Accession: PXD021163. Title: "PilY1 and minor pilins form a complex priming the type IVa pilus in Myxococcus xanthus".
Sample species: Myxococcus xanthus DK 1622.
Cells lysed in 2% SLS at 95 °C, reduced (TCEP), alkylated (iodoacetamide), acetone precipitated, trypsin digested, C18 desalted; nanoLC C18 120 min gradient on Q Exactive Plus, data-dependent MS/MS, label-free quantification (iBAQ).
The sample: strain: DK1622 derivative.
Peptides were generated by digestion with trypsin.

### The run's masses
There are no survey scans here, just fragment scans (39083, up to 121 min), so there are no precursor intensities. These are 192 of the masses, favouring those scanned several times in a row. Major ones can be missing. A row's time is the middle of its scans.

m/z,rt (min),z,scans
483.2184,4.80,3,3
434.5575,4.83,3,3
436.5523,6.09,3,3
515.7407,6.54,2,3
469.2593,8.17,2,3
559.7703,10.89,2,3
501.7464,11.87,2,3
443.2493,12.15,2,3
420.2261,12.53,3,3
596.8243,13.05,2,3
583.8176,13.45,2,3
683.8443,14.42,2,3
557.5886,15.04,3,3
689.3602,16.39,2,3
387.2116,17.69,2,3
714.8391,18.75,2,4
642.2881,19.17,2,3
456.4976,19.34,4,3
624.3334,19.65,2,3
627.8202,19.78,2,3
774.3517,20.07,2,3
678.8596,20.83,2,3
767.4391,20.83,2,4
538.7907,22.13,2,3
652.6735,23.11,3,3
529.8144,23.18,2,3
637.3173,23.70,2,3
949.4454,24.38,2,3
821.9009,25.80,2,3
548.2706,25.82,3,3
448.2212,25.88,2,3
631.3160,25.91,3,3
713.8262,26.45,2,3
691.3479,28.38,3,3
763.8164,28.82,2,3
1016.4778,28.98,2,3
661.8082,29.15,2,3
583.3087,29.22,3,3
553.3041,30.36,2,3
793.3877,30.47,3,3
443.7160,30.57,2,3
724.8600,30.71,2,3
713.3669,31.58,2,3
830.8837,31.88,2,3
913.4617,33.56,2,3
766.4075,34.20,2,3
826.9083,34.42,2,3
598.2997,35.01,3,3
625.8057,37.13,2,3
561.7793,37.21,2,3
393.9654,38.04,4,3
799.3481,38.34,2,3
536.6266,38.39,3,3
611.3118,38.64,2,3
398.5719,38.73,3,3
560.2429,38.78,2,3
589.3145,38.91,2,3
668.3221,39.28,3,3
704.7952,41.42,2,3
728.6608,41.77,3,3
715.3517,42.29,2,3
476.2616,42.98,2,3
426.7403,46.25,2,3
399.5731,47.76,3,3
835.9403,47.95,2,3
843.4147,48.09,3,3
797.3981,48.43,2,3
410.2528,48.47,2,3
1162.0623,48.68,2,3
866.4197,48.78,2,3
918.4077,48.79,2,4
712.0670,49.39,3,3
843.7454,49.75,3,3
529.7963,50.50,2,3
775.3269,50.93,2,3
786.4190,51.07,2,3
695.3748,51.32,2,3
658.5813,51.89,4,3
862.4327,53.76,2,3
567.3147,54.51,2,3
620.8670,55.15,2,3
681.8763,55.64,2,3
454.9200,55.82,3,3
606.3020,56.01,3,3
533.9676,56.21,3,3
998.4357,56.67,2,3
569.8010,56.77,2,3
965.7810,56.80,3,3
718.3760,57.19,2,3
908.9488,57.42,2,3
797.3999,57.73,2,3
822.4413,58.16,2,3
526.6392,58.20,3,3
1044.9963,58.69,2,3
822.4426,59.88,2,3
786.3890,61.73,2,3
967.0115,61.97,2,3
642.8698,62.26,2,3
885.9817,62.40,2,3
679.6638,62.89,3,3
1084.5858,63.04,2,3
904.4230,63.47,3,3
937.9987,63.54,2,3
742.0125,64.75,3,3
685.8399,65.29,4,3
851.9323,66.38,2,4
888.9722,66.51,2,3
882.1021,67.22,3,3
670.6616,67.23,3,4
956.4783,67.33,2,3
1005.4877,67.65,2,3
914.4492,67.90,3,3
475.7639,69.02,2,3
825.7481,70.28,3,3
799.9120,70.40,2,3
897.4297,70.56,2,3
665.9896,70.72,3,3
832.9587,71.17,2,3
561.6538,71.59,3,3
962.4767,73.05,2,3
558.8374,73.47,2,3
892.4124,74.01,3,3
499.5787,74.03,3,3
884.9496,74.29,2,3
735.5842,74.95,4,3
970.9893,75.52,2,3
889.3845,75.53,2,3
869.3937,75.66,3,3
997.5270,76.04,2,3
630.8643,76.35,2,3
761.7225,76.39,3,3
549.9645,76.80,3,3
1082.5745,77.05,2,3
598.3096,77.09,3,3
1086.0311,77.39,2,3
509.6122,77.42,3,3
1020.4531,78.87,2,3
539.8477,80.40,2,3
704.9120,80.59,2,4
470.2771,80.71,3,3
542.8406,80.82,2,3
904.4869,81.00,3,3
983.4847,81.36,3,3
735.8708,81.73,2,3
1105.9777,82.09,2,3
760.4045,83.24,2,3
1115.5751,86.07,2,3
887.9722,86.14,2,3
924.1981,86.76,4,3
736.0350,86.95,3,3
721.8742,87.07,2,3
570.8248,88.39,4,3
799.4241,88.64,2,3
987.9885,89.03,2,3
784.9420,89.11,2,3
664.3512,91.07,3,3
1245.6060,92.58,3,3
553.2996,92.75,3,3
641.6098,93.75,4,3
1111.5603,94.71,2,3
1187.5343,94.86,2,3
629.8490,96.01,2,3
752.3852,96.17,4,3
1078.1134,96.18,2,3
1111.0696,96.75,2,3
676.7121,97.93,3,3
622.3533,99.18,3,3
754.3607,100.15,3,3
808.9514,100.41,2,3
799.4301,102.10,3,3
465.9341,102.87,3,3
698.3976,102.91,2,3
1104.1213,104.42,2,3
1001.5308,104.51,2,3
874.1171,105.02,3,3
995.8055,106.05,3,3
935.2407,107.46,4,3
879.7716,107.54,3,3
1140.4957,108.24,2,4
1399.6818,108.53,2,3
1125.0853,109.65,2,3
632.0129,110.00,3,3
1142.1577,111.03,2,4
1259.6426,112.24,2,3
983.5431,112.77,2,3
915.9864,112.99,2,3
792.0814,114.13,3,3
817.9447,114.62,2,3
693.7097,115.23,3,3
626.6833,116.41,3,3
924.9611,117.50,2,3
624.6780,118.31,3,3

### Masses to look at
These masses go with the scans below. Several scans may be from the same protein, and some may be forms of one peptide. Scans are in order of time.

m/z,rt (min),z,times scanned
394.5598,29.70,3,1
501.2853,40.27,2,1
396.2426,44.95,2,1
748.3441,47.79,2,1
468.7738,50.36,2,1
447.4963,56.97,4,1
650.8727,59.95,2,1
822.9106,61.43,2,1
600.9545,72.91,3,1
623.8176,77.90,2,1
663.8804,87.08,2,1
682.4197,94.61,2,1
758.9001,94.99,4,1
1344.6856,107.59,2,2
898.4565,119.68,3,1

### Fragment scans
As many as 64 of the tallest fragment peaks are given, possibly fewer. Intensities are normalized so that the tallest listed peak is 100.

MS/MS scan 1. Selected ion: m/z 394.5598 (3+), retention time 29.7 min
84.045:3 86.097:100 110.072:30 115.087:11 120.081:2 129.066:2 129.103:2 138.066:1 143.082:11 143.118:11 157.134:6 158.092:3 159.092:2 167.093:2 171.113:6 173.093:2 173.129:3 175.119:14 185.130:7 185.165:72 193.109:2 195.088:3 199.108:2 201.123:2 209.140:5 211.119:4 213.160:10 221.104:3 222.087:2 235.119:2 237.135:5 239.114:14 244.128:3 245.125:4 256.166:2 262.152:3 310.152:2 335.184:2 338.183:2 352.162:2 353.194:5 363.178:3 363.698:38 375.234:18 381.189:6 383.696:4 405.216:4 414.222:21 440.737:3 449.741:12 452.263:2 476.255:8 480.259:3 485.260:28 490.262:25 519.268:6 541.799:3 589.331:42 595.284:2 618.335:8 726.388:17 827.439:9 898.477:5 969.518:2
Peak assignments:
y1 +R 175.119
y2 +S 262.152
y3 +L 375.234
y4 +D 490.262
y5 +V 589.331
y6 +H 726.388
y6++ 363.698
y7 +T 827.439
y7++ 414.222
y8 +A 898.477
y8++ 449.741
y9 +A 969.518
y9++ 485.260
y10++ +I 541.799
b2 +VI 213.160
y1-NH3 158.092
y2-NH3 245.125
y7-H2O++ 405.216
y8-H2O++ 440.737
y9-H2O++ 476.255
a2 185.165
internal-AA-CO 115.087
internal-AA 143.082
internal-IA-CO 157.134
internal-AT 173.093
internal-LS-CO 173.129
internal-IA 185.130
internal-LS 201.123
internal-HV-CO 209.140
internal-TH-CO 211.119
internal-TH-H2O 221.104
internal-HV 237.135
internal-TH 239.114
internal-AAT 244.128
internal-IAA 256.166
internal-ATH 310.152
internal-THV 338.183
internal-HVD 352.162
internal-AATH 381.189
immonium L/I 86.097
immonium H 110.072
Top candidate: VIAATHVDLSR
Est. probability: 99%

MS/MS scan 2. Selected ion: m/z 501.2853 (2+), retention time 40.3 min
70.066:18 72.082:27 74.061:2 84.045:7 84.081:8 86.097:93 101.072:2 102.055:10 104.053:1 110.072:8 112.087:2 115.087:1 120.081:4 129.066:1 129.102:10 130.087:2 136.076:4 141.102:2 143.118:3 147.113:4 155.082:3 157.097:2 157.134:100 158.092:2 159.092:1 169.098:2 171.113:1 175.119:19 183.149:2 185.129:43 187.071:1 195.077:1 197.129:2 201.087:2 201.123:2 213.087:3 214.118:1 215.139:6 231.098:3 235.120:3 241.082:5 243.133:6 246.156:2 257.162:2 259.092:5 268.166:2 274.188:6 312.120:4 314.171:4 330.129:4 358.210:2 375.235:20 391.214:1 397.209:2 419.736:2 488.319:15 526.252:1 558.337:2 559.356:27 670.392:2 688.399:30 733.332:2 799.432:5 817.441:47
Peak assignments:
y1 +R 175.119
y2 +V 274.188
y3 +T 375.235
y4 +L 488.319
y5 +A 559.356
y6 +E 688.399
y7 +E 817.441
b2 +AL 185.129
b3 +E 314.171
y1-NH3 158.092
y2-NH3 257.162
y3-NH3 358.210
y6-H2O 670.392
y7-H2O 799.432
a2 157.134
internal-LT-H2O 197.129
internal-EA 201.087
internal-TV 201.123
internal-LT 215.139
internal-EE-CO 231.098
internal-EE-H2O 241.082
internal-LE 243.133
internal-EE 259.092
internal-EEA-H2O 312.120
internal-EEA 330.129
immonium V 72.082
immonium T 74.061
immonium E-H2O 84.045
immonium L/I 86.097
immonium E 102.055
immonium R-NH3 112.087
Top candidate: ALEEALTVR
Est. probability: 99%

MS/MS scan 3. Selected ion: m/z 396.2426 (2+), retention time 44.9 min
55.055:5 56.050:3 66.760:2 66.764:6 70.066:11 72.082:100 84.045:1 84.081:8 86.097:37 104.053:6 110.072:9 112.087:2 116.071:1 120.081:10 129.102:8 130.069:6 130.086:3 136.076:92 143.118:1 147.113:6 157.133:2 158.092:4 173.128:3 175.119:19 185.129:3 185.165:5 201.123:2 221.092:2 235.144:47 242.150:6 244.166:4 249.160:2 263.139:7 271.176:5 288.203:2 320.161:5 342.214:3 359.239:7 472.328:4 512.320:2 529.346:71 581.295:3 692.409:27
Peak assignments:
y1 +R 175.119
y2 +L 288.203
y3 +A 359.239
y4 +L 472.328
y5 +G 529.346
y6 +Y 692.409
b2 +VY 263.139
b3 +G 320.161
y1-NH3 158.092
y2-NH3 271.176
y3-NH3 342.214
y5-NH3 512.320
a2 235.144
internal-LA-CO 157.133
internal-LA 185.129
internal-YG 221.092
internal-GLA 242.150
immonium V 72.082
immonium L/I 86.097
immonium R-NH3 112.087
immonium Y 136.076
Top candidate: VYGLALR
Est. probability: 99%

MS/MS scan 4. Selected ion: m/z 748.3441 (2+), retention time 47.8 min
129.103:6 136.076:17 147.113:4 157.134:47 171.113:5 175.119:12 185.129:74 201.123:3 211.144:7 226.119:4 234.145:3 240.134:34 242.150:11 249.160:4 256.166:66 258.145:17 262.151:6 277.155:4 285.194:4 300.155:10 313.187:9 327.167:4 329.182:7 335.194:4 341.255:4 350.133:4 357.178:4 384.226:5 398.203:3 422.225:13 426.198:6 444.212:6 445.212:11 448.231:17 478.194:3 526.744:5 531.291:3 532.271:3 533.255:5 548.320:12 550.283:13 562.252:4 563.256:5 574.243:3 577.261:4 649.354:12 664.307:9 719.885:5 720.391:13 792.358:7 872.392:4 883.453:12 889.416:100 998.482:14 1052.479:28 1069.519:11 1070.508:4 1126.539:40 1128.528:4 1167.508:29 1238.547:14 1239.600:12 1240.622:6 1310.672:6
Peak assignments:
y1 +R 175.119
y2 +S 262.151
y3 +W 448.231
y4 +D 563.256
y5 +T 664.307
y6 +Q 792.358
y7 +P 889.416
y7++ 445.212
y8 +Y 1052.479
y8++ 526.744
y9 +D 1167.508
y10 +A 1238.547
b3 +GSL 258.145
b4 +A 329.182
b5 +D 444.212
y7-NH3 872.392
b3-H2O 240.134
b5-H2O 426.198
internal-SL 201.123
internal-PQ 226.119
internal-LAD 300.155
internal-PQT 327.167
internal-ADY 350.133
immonium Y 136.076
Top candidate: GSLADYPQTDWSR
Est. probability: 99%
Apparently also in the isolation window: ALALGADYAVQSTSK [z=2] - y1 147.113, b2 185.129, y2 234.145, b3 256.166, y3 335.194, y4 422.225, y5 550.283, y6 649.354, y7 720.391, y8 883.453, y9 998.482, y10 1069.519, y11 1126.539

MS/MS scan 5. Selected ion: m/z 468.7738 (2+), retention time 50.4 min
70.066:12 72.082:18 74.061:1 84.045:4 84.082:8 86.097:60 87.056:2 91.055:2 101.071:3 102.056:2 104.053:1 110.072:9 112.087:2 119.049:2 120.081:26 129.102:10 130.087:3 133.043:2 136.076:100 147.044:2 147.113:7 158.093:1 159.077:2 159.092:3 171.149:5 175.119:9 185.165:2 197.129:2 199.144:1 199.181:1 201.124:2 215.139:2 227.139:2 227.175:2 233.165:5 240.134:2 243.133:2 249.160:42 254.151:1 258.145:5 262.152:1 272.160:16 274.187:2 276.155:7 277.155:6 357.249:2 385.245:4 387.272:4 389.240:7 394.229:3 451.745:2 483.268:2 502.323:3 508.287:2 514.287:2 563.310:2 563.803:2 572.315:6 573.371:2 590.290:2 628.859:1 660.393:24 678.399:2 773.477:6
Peak assignments:
y1 +K 147.113
y2 +E 276.155
y3 +L 389.240
y4 +L 502.323
y6 +SA 660.393
y7 +L 773.477
b2 +YL 277.155
y1-H2O 129.102
y1-NH3 130.087
y2-H2O 258.145
a2 249.160
internal-SA 159.077
internal-LL-CO 199.181
internal-LS 201.124
internal-LE-CO 215.139
internal-LL 227.175
internal-LE 243.133
internal-LSA-H2O 254.151
internal-LSA 272.160
internal-LSAL 385.245
immonium E-H2O 84.045
immonium K-NH3 84.082
immonium L/I 86.097
immonium E 102.056
immonium Y 136.076
Top candidate: YLSALLEK
Est. probability: 99%

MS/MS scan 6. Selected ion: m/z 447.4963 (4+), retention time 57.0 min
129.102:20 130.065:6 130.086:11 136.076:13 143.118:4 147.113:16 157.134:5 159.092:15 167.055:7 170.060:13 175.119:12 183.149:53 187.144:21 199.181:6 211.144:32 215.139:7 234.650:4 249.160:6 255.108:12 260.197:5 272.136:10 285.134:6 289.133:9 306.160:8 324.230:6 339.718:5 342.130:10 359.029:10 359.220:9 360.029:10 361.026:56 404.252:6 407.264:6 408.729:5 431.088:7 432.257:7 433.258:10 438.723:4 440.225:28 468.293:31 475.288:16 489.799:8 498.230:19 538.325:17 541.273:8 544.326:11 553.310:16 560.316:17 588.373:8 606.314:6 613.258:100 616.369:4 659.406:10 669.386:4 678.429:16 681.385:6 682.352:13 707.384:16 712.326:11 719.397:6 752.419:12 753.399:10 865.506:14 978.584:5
Peak assignments:
y1 +K 147.113
y2 +L 260.197
y3 +F 407.264
y4 +H 544.326
y5 +H 681.385
y6 +A 752.419
y7 +L 865.506
y7++ 433.258
y8 +L 978.584
y8++ 489.799
y9++ +P 538.325
y9+++ 359.220
b2 +DR 272.136
b4 +PE 498.230
b5 +D 613.258
b6 +V 712.326
y1-H2O 129.102
y1-NH3 130.086
b2-NH3 255.108
internal-PLL 324.230
internal-PED 342.130
internal-PLLAHH 669.386
Top candidate: DRPEDVPLLAHHFLK
Est. probability: 99%
Apparently also in the isolation window: RAPDIEALAASVK [z=3] - y4 404.252, b4 440.225, y5 475.288, b5 553.310, y6 588.373, y7 659.406, b6 682.352

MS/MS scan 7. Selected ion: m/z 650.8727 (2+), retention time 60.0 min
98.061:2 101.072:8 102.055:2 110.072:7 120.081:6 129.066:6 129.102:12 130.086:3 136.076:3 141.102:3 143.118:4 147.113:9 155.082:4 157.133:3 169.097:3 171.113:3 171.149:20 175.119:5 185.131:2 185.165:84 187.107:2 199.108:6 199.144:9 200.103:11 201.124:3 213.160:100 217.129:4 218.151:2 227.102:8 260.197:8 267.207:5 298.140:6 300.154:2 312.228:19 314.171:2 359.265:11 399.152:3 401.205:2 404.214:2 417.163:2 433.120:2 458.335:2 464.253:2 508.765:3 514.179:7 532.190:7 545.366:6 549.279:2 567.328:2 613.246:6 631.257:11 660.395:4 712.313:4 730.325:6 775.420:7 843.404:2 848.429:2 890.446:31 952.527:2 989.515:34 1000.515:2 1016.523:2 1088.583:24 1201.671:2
Peak assignments:
y1 +K 147.113
y2 +L 260.197
y3 +V 359.265
y4 +V 458.335
y5 +S 545.366
y6 +D 660.395
y7 +D 775.420
y8 +D 890.446
y9 +V 989.515
y10 +V 1088.583
y11 +L 1201.671
b2 +VL 213.160
b3 +V 312.228
b8 843.404
y1-H2O 129.102
y1-NH3 130.086
a2 185.165
internal-SV-H2O 169.097
internal-VV-CO 171.149
internal-SV 187.107
internal-VV 199.144
internal-VVD 314.171
internal-DSVV 401.205
internal-DDSV 417.163
internal-DDDS 433.120
Top candidate: VLVVDDDSVVLK
Est. probability: 99%

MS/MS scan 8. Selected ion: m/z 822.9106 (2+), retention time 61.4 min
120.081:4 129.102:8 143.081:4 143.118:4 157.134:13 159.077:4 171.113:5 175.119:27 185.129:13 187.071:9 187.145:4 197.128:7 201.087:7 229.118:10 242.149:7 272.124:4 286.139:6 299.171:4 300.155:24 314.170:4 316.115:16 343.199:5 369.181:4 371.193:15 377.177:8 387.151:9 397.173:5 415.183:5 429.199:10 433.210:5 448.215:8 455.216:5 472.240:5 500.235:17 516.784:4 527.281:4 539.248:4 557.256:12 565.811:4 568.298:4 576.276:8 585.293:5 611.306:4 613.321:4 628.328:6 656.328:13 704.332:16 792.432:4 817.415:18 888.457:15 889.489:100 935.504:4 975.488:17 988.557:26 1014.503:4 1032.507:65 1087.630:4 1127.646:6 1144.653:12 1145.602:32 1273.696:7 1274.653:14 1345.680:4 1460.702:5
Peak assignments:
y1 +R 175.119
y3 +SD 377.177
y4 +A 448.215
y5 +Q 576.276
y6 +Q 704.332
y7 +I 817.415
y8 +A 888.457
y9 +S 975.488
y10 +G 1032.507
y11 +L 1145.602
y13 +AE 1345.680
y14 +D 1460.702
b2 +AL 185.129
b3 +D 300.155
b4 +A 371.193
b5 +E 500.235
b6 +L 613.321
y10-H2O 1014.503
a2 157.134
a4 343.199
a5 472.240
internal-LG-CO 143.118
internal-SA 159.077
internal-LG 171.113
internal-DA 187.071
internal-AE 201.087
internal-LD 229.118
internal-AEL 314.170
internal-DAE 316.115
internal-LDAE 429.199
Top candidate: ALDAELGSAIQQASDR
Est. probability: 99%
Apparently also in the isolation window: AAVEEGVVPGGGVAYIR [z=2] - b2 143.081, b3 242.149, b6 557.256, b7 656.328, y8 792.432, y9 889.489, y10 988.557, y11 1087.630, y12 1144.653, y13 1273.696

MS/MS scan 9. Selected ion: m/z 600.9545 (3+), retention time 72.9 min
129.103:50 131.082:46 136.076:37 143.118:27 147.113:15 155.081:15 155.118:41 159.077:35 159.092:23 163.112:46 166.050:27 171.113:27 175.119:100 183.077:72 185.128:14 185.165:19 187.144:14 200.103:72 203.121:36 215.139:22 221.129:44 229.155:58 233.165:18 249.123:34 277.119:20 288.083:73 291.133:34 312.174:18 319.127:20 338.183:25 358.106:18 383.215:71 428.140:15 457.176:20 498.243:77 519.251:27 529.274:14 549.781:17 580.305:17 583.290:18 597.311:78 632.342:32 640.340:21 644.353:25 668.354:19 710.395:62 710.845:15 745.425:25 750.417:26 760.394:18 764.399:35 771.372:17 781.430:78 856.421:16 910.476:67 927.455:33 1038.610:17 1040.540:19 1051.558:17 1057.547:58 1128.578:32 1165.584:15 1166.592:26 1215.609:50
Peak assignments:
y1 +R 175.119
y2 +H 312.174
y3 +A 383.215
y4 +D 498.243
y5 +V 597.311
y6 +L 710.395
y7 +A 781.430
y8 +E 910.476
y9 +F 1057.547
y9++ 529.274
y10 +A 1128.578
y11 +S 1215.609
b2 +AQ 200.103
y7-NH3 764.399
b2-NH3 183.077
internal-SA-CO 131.082
internal-SA 159.077
internal-AL 185.128
internal-FE-CO 249.123
internal-FE 277.119
internal-DGD 288.083
Top candidate: AQDGDVSAFEALVDAHR
Est. probability: 99%
Apparently also in the isolation window: VALVEGGHIAEFYLER [z=3] - b2 171.113, y4 580.305, y6 856.421, y7 927.455, y8 1040.540

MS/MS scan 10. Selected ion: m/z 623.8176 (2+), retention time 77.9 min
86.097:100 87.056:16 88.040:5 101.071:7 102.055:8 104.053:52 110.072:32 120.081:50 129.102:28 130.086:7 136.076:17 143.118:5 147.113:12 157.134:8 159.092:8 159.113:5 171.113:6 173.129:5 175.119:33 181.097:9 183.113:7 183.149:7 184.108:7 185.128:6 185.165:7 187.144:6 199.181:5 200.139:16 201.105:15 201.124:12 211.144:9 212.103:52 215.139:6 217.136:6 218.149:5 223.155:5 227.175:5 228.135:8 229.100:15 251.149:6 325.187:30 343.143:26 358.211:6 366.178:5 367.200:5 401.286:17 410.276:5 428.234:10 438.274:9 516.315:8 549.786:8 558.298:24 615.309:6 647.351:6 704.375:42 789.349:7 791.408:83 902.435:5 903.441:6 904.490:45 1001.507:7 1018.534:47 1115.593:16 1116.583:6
Peak assignments:
y1 +R 175.119
y3 +LL 401.286
y4 +D 516.315
y5 +M 647.351
y6 +G 704.375
y7 +S 791.408
y8 +L 904.490
y9 +N 1018.534
y10 +P 1115.593
y10++ 558.298
b2 +MP 229.100
b3 +N 343.143
y9-NH3 1001.507
y10-NH3++ 549.786
a2 201.105
prec-NH3++ 615.309
internal-LS-CO 173.129
internal-LS-H2O 183.113
internal-PN-CO 184.108
internal-LL-CO 199.181
internal-NL-CO 200.139
internal-LS 201.124
internal-PN 212.103
internal-LL 227.175
internal-NL 228.135
internal-PNL 325.187
immonium L/I 86.097
immonium N 87.056
immonium D 88.040
immonium M 104.053
Top candidate: MPNLSGMDLLR
Est. probability: 99%

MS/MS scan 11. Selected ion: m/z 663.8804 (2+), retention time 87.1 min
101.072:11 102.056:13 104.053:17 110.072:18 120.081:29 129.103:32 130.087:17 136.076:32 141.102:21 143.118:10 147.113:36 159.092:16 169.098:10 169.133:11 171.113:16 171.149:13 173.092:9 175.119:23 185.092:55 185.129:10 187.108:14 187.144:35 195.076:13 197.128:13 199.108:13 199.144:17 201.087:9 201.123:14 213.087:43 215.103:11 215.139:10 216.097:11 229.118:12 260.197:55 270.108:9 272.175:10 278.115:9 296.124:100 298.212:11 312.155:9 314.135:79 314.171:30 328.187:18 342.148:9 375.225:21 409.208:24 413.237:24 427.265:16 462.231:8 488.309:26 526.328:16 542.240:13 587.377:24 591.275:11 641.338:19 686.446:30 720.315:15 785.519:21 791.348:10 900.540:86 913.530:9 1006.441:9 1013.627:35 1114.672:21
Peak assignments:
y1 +K 147.113
y2 +I 260.197
y3 +D 375.225
y4 +L 488.309
y5 +V 587.377
y6 +V 686.446
y7 +V 785.519
y8 +D 900.540
y9 +I 1013.627
y10 +T 1114.672
b2 +DP 213.087
b3 +T 314.135
b5 +ID 542.240
y1-H2O 129.103
y1-NH3 130.087
b2-H2O 195.076
b3-H2O 296.124
b4-H2O 409.208
a2 185.092
internal-PT-CO 171.113
internal-VV-CO 171.149
internal-DV-CO 187.108
internal-TI-CO 187.144
internal-TI-H2O 197.128
internal-PT 199.108
internal-VV 199.144
internal-ID-CO 201.123
internal-DV 215.103
internal-TI 215.139
internal-ID 229.118
internal-VVV 298.212
internal-DVV 314.171
internal-IDV 328.187
internal-DVVV 413.237
Top candidate: DPTIDVVVLDIK
Est. probability: 99%
Apparently also in the isolation window: LWSQALLAVNTAEEEASR [z=3] - y1 175.119, y4 462.231, y5 591.275, y6 720.315, y7 791.348, y9 1006.441

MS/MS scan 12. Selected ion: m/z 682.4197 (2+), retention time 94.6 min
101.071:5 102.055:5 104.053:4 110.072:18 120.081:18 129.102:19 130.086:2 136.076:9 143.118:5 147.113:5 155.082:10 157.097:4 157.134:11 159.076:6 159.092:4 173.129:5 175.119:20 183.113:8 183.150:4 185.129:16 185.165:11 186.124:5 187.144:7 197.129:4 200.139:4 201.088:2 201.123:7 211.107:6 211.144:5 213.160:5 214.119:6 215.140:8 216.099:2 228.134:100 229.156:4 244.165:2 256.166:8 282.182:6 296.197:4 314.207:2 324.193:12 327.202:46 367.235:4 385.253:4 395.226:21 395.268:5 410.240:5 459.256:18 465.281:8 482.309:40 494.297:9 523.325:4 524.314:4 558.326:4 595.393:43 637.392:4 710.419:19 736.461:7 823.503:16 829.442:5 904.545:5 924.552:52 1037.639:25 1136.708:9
Peak assignments:
y1 +R 175.119
y3 +PL 385.253
y4 +P 482.309
y5 +L 595.393
y6 +D 710.419
y7 +I 823.503
y8 +T 924.552
y9 +I 1037.639
y10 +V 1136.708
b2 +LN 228.134
b3 +V 327.202
y4-NH3 465.281
b2-NH3 211.107
b5-H2O 523.325
b5-NH3 524.314
b6-NH3 637.392
a2 200.139
internal-LP-CO 183.150
internal-VI-CO 185.165
internal-NV-CO 186.124
internal-IT-CO 187.144
internal-IT-H2O 197.129
internal-LP 211.144
internal-VI 213.160
internal-NV 214.119
internal-IT 215.140
internal-VIT-H2O 296.197
internal-VIT 314.207
Top candidate: LNVITIDLPPLR
Est. probability: 99%

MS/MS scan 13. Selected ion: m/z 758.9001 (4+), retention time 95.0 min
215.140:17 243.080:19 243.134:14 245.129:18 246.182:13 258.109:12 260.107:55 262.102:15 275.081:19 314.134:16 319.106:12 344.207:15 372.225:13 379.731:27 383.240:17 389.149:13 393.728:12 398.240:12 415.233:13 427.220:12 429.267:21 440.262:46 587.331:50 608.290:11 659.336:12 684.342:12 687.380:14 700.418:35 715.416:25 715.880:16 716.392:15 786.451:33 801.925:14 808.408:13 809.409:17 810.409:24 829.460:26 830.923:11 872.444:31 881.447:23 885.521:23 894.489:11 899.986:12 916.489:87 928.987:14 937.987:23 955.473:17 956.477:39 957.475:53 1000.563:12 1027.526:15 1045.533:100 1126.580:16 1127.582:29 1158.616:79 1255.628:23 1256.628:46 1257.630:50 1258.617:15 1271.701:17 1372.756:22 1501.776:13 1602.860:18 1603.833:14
Peak assignments:
y2 +VK 246.182
y3 +H 383.240
y4 +G 440.262
y5 +F 587.331
y6 +L 700.418
y7 +E 829.460
y7++ 415.233
y8 +S 916.489
y9 +E 1045.533
y10 +L 1158.616
y11 +L 1271.701
y12 +T 1372.756
y14++ +TE 801.925
b3 +KDK 372.225
b6 +PFV 715.416
b7 +A 786.451
b7++ 393.728
b8 +V 885.521
b12++ 659.336
b13++ +L 715.880
b15++ +TE 830.923
b16++ +T 881.447
b17++ +L 937.987
y9-H2O 1027.526
b16-H2O++ 872.444
b17-H2O++ 928.987
internal-LT 215.140
internal-LE 243.134
internal-PF 245.129
internal-NC[+57.0215] 275.081
internal-C[+57.0215]SA 319.106
Top candidate: KDKPFVAVNC[+57.0215]SALTETLLESELFGHVK
Est. probability: 99%
Apparently also in the isolation window: MQEGIFSLMQMAK [z=2] - b2 260.107, b3 389.149, y5 608.290, y7 808.408, y8 955.473

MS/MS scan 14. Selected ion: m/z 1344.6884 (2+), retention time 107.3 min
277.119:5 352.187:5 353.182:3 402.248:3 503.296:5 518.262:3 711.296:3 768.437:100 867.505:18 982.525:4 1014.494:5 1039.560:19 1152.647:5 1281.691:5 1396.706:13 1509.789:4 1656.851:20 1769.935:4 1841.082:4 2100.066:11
Peak assignments:
y3 +QVR 402.248
y4 +T 503.296
y7 +PPA 768.437
y8 +V 867.505
y9 +D 982.525
y10 +G 1039.560
y11 +I 1152.647
y12 +E 1281.691
y13 +D 1396.706
y14 +L 1509.789
y15 +F 1656.851
y16 +I 1769.935
y20 2100.066
b5 518.262
b11-H2O 1014.494
internal-FE 277.119
Top candidate: GLFEAADGGTIFLDEIGDVPPATQVR
Est. probability: 90%

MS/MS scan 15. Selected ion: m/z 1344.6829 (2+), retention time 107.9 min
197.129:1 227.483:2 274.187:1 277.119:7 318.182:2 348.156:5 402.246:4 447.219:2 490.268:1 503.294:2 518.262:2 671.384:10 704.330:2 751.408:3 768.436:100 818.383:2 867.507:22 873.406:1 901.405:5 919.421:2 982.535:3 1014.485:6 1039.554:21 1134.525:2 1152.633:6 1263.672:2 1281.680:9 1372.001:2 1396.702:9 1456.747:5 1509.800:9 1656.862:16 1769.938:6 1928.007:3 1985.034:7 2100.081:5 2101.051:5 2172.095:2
Same precursor as scan 14. The peaks in common include that scan's y10, y11, y12, y13, y14, y15, y16 and y20.
Peak assignments:
y2 +VR 274.187
y3 +Q 402.246
y4 +T 503.294
y6 +PA 671.384
y7 +P 768.436
y8 +V 867.507
y9 +D 982.535
y10 +G 1039.554
y11 +I 1152.633
y12 +E 1281.680
y13 +D 1396.702
y14 +L 1509.800
y15 +F 1656.862
y16 +I 1769.938
y18 +GT 1928.007
y19 +G 1985.034
y20 +D 2100.081
b3 +GLF 318.182
b4 +E 447.219
b5 +A 518.262
b7 +AD 704.330
b10 +GGT 919.421
y7-NH3 751.408
y12-H2O 1263.672
b10-H2O 901.405
b11-H2O 1014.485
a5 490.268
internal-VP 197.129
internal-FE 277.119
internal-FEA 348.156
Top candidate: GLFEAADGGTIFLDEIGDVPPATQVR
Est. probability: 99%

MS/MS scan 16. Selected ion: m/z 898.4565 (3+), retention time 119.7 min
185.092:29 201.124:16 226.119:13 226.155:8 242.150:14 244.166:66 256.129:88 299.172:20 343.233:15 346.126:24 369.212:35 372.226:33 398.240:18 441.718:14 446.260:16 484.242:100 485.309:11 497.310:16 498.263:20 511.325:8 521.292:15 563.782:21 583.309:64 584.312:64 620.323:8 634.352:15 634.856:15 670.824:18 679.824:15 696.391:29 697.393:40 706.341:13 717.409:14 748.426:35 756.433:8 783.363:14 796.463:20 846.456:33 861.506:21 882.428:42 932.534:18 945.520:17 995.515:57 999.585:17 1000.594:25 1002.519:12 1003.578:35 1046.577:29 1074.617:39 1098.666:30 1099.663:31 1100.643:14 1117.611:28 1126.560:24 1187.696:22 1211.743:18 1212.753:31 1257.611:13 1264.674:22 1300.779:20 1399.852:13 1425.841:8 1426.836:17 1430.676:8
Peak assignments:
y4 446.260
y7 +TAV 717.409
y8 +E 846.456
y9 +V 945.520
y10 +T 1046.577
y11 +A 1117.611
y12 +F 1264.674
b7 783.363
b8 +V 882.428
b8++ 441.718
b9 +I 995.515
b9++ 498.263
b10 +M 1126.560
b10++ 563.782
b11 +M 1257.611
b12++ +T 679.824
b12-H2O++ 670.824
b13-H2O++ 706.341
Top candidate: ADRPDVEVIMMTAFATVETAVEAVK
Est. probability: 99%

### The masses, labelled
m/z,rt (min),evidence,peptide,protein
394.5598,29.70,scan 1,VIAATHVDLSR,hsfA
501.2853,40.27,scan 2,ALEEALTVR,hsfA
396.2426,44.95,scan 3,VYGLALR,"RNA polymerase sigma-70 factor, ECF subfamily (Q1CYD9)"
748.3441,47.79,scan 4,GSLADYPQTDWSR,"RNA polymerase sigma-70 factor, ECF subfamily (Q1CYD9)"
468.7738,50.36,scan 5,YLSALLEK,hsfA
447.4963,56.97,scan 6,DRPEDVPLLAHHFLK,hsfA
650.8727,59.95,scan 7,VLVVDDDSVVLK,hsfA
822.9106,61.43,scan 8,ALDAELGSAIQQASDR,"RNA polymerase sigma-70 factor, ECF subfamily (Q1CYD9)"
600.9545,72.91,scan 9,AQDGDVSAFEALVDAHR,"RNA polymerase sigma-70 factor, ECF subfamily (Q1CYD9)"
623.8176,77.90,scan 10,MPNLSGMDLLR,hsfA
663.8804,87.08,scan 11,DPTIDVVVLDIK,hsfA
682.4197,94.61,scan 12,LNVITIDLPPLR,hsfA
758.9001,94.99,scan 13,KDKPFVAVNC[+57.0215]SALTETLLESELFGHVK,hsfA
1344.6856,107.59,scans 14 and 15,GLFEAADGGTIFLDEIGDVPPATQVR,hsfA
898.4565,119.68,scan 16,ADRPDVEVIMMTAFATVETAVEAVK,hsfA

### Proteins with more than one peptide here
- Scans 1, 2, 5, 6, 7, 10, 11, 12, 13, 14, 15 and 16: 11 peptides of DNA-binding reponse regulator HsfA (hsfA, Q1D1F9). These scans cover residues 9-20, 48-70, 74-98, 134-142, 196-222, 234-259, 284-294, 309-335 and 428-435 of its 485 residues.
- Scans 3, 4, 8 and 9: 4 peptides of RNA polymerase sigma-70 factor, ECF subfamily (MXAN_6461, Q1CYD9). These scans cover residues 30-46, 49-55, 125-137 and 143-158 of its 217 residues.